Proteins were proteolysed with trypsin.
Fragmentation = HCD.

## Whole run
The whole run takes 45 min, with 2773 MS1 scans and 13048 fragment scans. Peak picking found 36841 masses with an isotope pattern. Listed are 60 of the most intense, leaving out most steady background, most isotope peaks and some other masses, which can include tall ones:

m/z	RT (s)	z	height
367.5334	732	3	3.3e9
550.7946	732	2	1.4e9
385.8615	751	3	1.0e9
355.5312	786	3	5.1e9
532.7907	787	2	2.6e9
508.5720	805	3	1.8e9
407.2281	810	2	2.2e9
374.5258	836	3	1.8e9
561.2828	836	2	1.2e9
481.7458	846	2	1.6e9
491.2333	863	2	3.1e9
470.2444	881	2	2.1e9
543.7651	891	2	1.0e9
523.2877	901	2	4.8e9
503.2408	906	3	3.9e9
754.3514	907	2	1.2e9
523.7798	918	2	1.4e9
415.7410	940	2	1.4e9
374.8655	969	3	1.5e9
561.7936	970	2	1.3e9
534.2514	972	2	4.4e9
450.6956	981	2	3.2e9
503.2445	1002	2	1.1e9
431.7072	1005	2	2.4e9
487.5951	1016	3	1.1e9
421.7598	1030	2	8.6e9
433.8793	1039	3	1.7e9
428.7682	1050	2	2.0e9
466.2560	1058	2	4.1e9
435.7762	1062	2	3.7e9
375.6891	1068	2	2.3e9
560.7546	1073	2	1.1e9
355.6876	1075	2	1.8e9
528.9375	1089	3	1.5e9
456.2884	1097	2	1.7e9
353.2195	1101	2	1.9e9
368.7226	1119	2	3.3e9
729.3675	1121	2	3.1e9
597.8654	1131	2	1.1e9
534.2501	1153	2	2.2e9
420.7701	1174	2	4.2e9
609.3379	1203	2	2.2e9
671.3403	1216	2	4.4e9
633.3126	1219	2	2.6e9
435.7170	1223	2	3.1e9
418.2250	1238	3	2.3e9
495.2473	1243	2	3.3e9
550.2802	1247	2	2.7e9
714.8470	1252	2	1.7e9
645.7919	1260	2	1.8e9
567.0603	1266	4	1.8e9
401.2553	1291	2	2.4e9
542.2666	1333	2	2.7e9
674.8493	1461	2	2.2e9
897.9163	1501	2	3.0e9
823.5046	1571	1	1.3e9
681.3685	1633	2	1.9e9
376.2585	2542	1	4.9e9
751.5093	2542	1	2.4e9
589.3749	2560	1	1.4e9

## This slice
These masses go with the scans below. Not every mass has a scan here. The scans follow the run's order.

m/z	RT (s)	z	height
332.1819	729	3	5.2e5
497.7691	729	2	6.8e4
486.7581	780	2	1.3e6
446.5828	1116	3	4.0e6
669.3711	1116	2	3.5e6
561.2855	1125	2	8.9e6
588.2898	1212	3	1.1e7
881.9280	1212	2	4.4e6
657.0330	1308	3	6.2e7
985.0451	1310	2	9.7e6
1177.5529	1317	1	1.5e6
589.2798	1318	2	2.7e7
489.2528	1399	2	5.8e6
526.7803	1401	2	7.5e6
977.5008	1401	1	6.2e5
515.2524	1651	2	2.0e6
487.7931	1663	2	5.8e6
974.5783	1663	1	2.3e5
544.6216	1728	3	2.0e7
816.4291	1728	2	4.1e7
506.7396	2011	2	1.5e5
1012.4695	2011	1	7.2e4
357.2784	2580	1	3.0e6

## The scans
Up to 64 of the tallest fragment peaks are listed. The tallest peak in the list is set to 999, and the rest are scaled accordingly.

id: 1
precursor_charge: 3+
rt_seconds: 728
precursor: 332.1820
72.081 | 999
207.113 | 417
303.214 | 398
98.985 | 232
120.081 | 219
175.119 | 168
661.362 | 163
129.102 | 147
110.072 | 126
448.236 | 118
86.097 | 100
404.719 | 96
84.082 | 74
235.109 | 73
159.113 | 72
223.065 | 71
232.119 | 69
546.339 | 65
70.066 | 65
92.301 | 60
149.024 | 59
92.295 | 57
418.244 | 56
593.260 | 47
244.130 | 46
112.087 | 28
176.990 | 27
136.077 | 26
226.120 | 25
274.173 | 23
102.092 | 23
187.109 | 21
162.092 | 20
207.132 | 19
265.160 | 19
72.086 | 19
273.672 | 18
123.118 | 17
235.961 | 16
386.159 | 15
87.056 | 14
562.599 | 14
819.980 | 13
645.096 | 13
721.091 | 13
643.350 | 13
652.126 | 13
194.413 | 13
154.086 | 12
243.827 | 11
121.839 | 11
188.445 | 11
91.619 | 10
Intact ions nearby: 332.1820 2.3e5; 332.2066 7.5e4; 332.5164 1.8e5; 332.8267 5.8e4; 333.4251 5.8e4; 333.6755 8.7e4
Fragment ions: imm(V) (72.08); imm(K-NH3) (84.08); imm(R-NH3) (112.09); imm(F) (120.08); a2 (159.11); y1 (175.12); b2 (187.11); int(SF-CO) (207.11); int(SF) (235.11); int(DK) (244.13); y4-NH3++ (265.16); y4++ (273.67); y2 (303.21); y6++ (404.72); y3 (418.24); y7++ (448.24); y4 (546.34); y5-H2O (643.35); y5 (661.36)
Peptide call: VSFDKDKR
Confidence: 99%
Not ruled out: nothing close

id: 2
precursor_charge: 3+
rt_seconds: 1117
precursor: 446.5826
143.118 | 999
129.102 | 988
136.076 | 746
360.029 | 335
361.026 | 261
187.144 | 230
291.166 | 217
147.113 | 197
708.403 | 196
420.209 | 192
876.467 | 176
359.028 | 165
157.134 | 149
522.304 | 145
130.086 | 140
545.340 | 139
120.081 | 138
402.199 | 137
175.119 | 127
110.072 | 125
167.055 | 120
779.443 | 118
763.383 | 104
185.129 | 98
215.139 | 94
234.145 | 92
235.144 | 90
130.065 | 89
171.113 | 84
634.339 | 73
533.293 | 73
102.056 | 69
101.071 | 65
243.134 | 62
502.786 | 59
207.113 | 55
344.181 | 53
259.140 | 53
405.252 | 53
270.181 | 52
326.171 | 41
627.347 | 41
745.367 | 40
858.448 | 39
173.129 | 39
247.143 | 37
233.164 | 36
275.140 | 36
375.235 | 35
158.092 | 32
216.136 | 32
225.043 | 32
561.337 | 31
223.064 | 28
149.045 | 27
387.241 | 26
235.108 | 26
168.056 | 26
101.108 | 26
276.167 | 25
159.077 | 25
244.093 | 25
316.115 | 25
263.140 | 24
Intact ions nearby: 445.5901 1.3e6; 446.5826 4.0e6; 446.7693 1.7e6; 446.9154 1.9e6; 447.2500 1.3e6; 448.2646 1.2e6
Fragment ions: imm(K) (101.11); imm(E) (102.06); y1-H2O (129.10); y1-NH3 (130.09); imm(Y) (136.08); a2 (143.12); y1 (147.11); b2 (171.11); int(TI-CO) (187.14); int(TI) (215.14); y2-H2O (216.14); y2 (234.15); int(LE) (243.13); y3 (291.17); int(LET-H2O) (326.17); int(LET) (344.18); y4-H2O (402.20); int(IYK) (405.25); y4 (420.21); y9++ (502.79); y5 (533.29); y6 (634.34); y7-H2O (745.37); y7 (763.38); y8 (876.47)
Peptide call: GIYKLETIEGSK
Confidence: 99%
Not ruled out: nothing close

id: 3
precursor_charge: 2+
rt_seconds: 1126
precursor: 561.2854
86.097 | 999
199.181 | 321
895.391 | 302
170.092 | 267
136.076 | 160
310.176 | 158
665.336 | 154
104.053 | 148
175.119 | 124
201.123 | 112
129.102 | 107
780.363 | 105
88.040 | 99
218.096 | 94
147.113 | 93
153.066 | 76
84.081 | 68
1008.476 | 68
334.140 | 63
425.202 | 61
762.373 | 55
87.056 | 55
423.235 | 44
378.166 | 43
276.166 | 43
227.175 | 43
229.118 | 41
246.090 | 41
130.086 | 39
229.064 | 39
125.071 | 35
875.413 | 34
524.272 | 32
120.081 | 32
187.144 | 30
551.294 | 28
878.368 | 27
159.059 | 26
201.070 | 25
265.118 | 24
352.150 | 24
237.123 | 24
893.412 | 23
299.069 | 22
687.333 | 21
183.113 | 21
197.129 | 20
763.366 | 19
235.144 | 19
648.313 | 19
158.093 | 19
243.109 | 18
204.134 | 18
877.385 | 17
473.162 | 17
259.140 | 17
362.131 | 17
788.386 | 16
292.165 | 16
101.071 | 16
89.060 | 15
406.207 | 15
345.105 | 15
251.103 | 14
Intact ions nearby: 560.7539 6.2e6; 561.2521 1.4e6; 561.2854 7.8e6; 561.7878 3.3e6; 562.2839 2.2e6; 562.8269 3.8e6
Fragment ions: imm(L/I) (86.10); imm(N) (87.06); imm(D) (88.04); imm(Q) (101.07); imm(F) (120.08); y1-NH3 (158.09); y1 (175.12); a2 (199.18); int(LD-CO) (201.12); b2 (227.18); int(LD) (229.12); int(NQ) (243.11); y2-NH3 (259.14); y2 (276.17); int(DDN) (345.11); y3-NH3 (406.21); y3 (423.24); int(DDNQ) (473.16); y4 (551.29); y5-NH3 (648.31); y5 (665.34); y6 (780.36); y7-H2O (877.39); y7-NH3 (878.37); y7 (895.39); y8 (1008.48)
Peptide call: LLDDNQFTR
Confidence: 99%
Not ruled out: nothing close

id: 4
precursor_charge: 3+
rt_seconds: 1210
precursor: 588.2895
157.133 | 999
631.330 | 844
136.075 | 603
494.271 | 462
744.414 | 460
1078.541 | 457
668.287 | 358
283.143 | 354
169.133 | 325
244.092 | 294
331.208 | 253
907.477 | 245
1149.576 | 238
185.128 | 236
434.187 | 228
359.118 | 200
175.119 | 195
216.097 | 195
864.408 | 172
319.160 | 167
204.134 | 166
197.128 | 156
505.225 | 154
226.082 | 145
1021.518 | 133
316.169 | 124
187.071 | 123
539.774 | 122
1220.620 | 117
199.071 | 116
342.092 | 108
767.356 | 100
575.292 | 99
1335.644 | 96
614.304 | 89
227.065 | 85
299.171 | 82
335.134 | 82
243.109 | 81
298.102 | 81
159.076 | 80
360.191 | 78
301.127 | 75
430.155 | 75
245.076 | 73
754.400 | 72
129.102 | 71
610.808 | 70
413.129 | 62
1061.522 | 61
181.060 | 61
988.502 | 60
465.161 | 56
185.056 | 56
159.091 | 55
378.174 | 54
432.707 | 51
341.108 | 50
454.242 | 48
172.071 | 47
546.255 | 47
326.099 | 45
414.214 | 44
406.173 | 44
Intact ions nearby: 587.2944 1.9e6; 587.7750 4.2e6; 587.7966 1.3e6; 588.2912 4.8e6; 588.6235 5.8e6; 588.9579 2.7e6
Fragment ions: imm(Y) (136.08); a2 (157.13); int(DA-CO) (159.08); int(GN) (172.07); y1 (175.12); b2 (185.13); int(DA) (187.07); int(NE-CO) (216.10); int(NE-H2O) (226.08); int(ED-H2O) (227.07); int(AGN) (243.11); int(NE) (244.09); int(ED) (245.08); b3 (299.17); int(HY) (301.13); y5++ (316.17); y3 (331.21); int(GNY) (335.13); int(NED-H2O) (341.11); int(NED) (359.12); int(AGNY) (406.17); int(YIH) (414.21); int(NEDA) (430.16); y7++ (454.24); y4 (494.27); y9++ (539.77); y10++ (575.29); y11++ (610.81); y5-NH3 (614.30); y5 (631.33); b7-NH3 (668.29); y6 (744.41); y7 (907.48); y8 (1021.52); y9-NH3 (1061.52); y9 (1078.54); y10 (1149.58); y11 (1220.62); y12 (1335.64)
Peptide call: AINEDAAGNYIHYGVR
Confidence: 99%
Not ruled out: nothing close

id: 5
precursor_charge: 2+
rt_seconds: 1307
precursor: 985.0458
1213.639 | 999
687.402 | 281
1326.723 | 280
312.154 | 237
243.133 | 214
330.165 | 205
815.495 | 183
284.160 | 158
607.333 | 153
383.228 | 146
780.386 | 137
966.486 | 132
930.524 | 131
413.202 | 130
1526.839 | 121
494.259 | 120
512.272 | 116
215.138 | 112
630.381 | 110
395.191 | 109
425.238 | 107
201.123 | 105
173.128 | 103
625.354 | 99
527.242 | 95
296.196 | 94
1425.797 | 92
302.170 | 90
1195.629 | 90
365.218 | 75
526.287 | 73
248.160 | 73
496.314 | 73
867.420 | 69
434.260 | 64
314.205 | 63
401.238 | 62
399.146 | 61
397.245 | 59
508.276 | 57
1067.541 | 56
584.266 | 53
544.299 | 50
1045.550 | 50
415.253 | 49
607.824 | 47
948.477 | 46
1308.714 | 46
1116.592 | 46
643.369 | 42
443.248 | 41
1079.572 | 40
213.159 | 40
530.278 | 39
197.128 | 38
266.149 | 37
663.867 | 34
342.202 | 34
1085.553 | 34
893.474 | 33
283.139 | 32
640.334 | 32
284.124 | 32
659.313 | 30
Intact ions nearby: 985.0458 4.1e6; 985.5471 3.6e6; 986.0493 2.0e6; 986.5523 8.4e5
Fragment ions: int(SI-CO) (173.13); int(PV) (197.13); int(SI) (201.12); int(VL) (213.16); a2 (215.14); b2 (243.13); y2 (248.16); int(PVS-H2O) (266.15); int(PAD) (284.12); int(PVS) (284.16); int(ITV-H2O) (296.20); a3 (302.17); b3-H2O (312.15); int(ITV) (314.21); b3 (330.17); int(PVSV) (383.23); int(SITV) (401.24); a4 (415.25); b4-H2O (425.24); y4 (434.26); b4 (443.25); b5-H2O (526.29); int(PADDK) (527.24); b5 (544.30); int(PADDKG) (584.27); b6-H2O (625.35); y6 (630.38); b6 (643.37); y13++ (663.87); y7 (687.40); y8 (815.50); y9 (930.52); y10 (1045.55); y11 (1116.59); y12-H2O (1195.63); y12 (1213.64); y13-H2O (1308.71); y13 (1326.72); y14 (1425.80); y15 (1526.84)
Peptide call: LESITVLPADDKGPVSVTK
Confidence: 99%
Not ruled out: nothing close

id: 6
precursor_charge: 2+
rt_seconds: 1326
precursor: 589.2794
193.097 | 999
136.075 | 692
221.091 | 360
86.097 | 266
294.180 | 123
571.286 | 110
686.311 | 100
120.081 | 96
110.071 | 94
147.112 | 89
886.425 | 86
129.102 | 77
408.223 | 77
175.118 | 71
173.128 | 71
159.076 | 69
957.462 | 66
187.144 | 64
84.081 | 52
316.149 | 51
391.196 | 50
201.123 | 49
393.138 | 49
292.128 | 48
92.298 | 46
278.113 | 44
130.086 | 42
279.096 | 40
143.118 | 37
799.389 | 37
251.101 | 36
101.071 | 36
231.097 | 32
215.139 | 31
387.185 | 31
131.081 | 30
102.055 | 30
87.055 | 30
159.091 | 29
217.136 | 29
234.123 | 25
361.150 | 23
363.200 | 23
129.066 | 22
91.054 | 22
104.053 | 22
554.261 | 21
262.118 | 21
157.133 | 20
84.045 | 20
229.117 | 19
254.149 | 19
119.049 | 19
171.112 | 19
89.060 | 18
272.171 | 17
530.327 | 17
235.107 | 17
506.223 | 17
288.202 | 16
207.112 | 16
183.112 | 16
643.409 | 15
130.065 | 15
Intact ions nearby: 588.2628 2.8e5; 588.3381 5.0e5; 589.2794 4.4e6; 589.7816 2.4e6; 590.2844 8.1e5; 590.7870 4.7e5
Fragment ions: imm(K-NH3) (84.08); imm(L/I) (86.10); imm(N) (87.06); imm(F) (120.08); y1-H2O (129.10); y1-NH3 (130.09); int(AS-CO) (131.08); imm(Y) (136.08); y1 (147.11); int(AS) (159.08); int(SL-CO) (173.13); int(SL-H2O) (183.11); a2 (193.10); int(SL) (201.12); int(YA-CO) (207.11); b2 (221.09); int(LD) (229.12); int(NF-CO) (234.12); int(YA) (235.11); int(DY-CO) (251.10); int(NF) (262.12); int(YN) (278.11); int(DY) (279.10); b3 (292.13); y2 (294.18); int(SLD) (316.15); b4-H2O (361.15); int(ASLD) (387.19); y3-NH3 (391.20); int(DYN) (393.14); y3 (408.22); int(LDYN) (506.22); y4-NH3 (554.26); y4 (571.29); y5 (686.31); y6 (799.39); y7 (886.43); y8 (957.46)
Peptide call: GYASLDYNFK
Confidence: 99%
Not ruled out: nothing close

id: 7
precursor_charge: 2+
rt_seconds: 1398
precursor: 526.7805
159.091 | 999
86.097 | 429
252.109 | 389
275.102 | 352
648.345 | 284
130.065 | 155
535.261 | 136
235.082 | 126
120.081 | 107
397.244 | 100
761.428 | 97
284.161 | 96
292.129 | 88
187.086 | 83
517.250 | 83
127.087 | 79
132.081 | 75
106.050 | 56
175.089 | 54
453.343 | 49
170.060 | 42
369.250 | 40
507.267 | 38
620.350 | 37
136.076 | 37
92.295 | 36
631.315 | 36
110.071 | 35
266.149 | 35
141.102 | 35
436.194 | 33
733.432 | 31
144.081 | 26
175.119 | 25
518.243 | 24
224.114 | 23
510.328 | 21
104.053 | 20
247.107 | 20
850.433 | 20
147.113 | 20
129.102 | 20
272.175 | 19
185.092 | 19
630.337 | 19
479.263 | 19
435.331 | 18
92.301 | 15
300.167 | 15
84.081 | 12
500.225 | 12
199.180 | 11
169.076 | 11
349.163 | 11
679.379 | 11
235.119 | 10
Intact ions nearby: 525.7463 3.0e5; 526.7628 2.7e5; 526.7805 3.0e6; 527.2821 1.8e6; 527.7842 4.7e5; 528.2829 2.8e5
Fragment ions: imm(L/I) (86.10); y1 (106.05); imm(H) (110.07); imm(W) (159.09); int(PS) (185.09); a2 (224.11); b2-NH3 (235.08); int(HP) (235.12); b2 (252.11); int(PSV-H2O) (266.15); int(PSV) (284.16); y2 (292.13); b3 (349.16); int(PSVI) (397.24); b4 (436.19); a5 (507.27); int(PSVII) (510.33); b5-H2O (517.25); b5 (535.26); a6 (620.35); b6-H2O (630.34); b6-NH3 (631.32); b6 (648.35); a7 (733.43); b7 (761.43)
Peptide call: NHPSVIIWS
Confidence: 99%
Not ruled out: nothing close

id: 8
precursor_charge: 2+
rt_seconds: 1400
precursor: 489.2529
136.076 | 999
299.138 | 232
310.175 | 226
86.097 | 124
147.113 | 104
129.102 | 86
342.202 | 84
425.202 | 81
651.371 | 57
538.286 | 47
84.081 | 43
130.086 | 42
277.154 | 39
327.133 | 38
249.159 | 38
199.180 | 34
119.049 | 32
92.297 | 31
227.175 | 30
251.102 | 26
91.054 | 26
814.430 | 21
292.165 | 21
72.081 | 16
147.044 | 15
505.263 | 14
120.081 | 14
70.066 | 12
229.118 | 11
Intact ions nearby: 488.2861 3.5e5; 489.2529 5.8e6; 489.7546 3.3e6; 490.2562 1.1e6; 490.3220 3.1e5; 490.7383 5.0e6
Fragment ions: imm(K-NH3) (84.08); imm(L/I) (86.10); y1-H2O (129.10); y1-NH3 (130.09); imm(Y) (136.08); y1 (147.11); int(LL-CO) (199.18); int(LL) (227.18); int(LD) (229.12); int(YL-CO) (249.16); int(YL) (277.15); y2-H2O (292.17); a2 (299.14); y2 (310.18); b2 (327.13); int(LLD) (342.20); y3 (425.20); int(YLLD) (505.26); y4 (538.29); y5 (651.37); y6 (814.43)
Peptide call: YYLLDYK
Confidence: 99%
Not ruled out: nothing close

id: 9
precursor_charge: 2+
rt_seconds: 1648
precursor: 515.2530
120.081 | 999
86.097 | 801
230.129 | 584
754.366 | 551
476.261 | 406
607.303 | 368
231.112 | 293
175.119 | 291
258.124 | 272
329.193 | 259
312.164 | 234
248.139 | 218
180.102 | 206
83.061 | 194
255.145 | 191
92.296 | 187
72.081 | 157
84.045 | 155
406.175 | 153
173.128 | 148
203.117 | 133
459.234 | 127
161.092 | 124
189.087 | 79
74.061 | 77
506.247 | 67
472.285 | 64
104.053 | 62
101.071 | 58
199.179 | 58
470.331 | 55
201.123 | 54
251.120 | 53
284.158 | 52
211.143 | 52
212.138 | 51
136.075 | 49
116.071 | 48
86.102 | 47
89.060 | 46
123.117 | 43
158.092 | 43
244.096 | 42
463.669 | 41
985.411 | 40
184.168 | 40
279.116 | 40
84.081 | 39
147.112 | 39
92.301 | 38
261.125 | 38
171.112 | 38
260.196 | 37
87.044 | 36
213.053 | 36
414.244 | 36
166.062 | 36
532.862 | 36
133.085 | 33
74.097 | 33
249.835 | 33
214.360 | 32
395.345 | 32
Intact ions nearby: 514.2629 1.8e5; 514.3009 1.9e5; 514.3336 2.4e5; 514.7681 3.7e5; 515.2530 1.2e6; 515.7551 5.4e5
Fragment ions: imm(Q-NH3) (84.05); a1 (101.07); imm(M) (104.05); imm(F) (120.08); y1-NH3 (158.09); y1 (175.12); a2 (248.14); int(FM-CO) (251.12); y2-NH3 (255.15); b2-H2O (258.12); int(FM) (279.12); y3-NH3 (312.16); y3 (329.19); b3-NH3 (406.18); y4-NH3 (459.23); y4 (476.26); prec-H2O++ (506.25); y5 (607.30); y6 (754.37)
Peptide call: QFFMFGPR
Confidence: 99%
Not ruled out: nothing close

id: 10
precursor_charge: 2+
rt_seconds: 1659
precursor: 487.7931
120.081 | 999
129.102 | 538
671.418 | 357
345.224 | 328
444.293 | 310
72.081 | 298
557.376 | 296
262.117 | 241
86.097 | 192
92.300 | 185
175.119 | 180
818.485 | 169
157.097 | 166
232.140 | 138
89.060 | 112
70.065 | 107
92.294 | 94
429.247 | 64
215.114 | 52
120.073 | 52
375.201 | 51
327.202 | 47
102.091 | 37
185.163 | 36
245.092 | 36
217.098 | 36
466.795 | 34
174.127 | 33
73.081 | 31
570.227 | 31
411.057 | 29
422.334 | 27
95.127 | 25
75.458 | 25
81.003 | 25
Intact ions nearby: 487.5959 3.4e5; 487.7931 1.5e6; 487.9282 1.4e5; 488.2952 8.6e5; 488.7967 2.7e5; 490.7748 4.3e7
Fragment ions: imm(V) (72.08); imm(L/I) (86.10); imm(F) (120.08); a2 (129.10); b2 (157.10); y1 (175.12); y2-NH3 (215.11); y2 (232.14); int(FN) (262.12); int(NLV) (327.20); y3 (345.22); int(FNL) (375.20); y4 (444.29); y5 (557.38); y6 (671.42); y7 (818.49)
Peptide call: GVFNLVLGR
Confidence: 99%
Not ruled out: nothing close

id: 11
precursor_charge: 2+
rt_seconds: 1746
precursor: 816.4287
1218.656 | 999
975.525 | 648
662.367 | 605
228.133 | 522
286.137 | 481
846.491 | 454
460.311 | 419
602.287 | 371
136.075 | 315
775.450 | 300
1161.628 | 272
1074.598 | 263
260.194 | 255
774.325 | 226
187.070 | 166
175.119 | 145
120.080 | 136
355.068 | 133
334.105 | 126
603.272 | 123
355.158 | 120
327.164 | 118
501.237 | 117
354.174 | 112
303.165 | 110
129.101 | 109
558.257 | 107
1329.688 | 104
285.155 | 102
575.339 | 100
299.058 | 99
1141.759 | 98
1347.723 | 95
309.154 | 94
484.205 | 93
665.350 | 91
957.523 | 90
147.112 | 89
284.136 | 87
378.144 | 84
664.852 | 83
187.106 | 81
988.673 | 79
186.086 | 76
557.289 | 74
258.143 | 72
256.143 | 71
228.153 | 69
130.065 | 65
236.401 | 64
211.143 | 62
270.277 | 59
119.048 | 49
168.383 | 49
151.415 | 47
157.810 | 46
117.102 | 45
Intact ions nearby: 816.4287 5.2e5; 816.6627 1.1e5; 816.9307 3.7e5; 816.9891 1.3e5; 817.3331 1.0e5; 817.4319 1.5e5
Fragment ions: y1-H2O (129.10); y1 (147.11); int(QG) (186.09); b2 (187.07); int(SV) (187.11); int(VQ) (228.13); a3 (258.14); y2 (260.19); int(VQG) (285.16); b3 (286.14); y4 (460.31); b6 (558.26); y5 (575.34); y6 (662.37); y13-H2O++ (664.85); y13-NH3++ (665.35); y7 (775.45); y8 (846.49); y9-H2O (957.52); y9 (975.53); y10 (1074.60); y11 (1161.63); y12 (1218.66); y13-NH3 (1329.69)
Peptide call: ADVQGSVEAISDSLLK
Confidence: 99%
Not ruled out: nothing close

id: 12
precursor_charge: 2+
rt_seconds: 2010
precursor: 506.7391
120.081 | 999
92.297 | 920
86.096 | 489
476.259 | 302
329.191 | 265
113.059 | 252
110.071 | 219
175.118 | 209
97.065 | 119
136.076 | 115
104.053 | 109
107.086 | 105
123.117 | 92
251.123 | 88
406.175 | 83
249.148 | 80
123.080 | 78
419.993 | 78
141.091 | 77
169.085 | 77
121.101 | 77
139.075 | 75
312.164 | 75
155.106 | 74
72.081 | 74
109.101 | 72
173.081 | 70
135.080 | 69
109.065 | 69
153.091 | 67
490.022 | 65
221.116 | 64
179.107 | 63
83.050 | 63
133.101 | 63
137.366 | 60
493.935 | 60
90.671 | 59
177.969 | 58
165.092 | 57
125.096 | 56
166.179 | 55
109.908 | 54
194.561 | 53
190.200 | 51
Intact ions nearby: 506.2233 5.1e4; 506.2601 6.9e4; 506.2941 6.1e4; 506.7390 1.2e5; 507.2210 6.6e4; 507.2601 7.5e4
Compared with scan 9, the neutral mass is about 17.03 Da lighter. Recurring here: that scan's y1, y3 and y4.
Fragment ions: imm(M) (104.05); imm(F) (120.08); y1 (175.12); y3-NH3 (312.16); y3 (329.19); b3 (406.18); y4 (476.26)
Peptide call: (pyro)-QFFMFGPR
Confidence: 95%
Not ruled out: nothing close

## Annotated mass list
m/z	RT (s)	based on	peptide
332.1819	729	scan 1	VSFDKDKR
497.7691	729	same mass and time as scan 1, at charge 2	VSFDKDKR
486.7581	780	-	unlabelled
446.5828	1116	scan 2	GIYKLETIEGSK
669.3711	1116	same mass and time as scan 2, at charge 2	GIYKLETIEGSK
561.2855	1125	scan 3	LLDDNQFTR
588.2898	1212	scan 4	AINEDAAGNYIHYGVR
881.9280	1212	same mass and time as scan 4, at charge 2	AINEDAAGNYIHYGVR
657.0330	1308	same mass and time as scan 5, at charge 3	LESITVLPADDKGPVSVTK
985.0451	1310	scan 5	LESITVLPADDKGPVSVTK
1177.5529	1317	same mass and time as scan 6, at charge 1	GYASLDYNFK
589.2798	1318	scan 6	GYASLDYNFK
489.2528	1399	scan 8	YYLLDYK
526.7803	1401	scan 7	NHPSVIIWS
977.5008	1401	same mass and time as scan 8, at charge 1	YYLLDYK
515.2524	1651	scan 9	QFFMFGPR
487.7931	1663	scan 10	GVFNLVLGR
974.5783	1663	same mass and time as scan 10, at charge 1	GVFNLVLGR
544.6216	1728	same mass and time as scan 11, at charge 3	ADVQGSVEAISDSLLK
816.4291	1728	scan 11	ADVQGSVEAISDSLLK
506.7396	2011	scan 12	(pyro)-QFFMFGPR
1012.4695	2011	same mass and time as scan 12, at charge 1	(pyro)-QFFMFGPR
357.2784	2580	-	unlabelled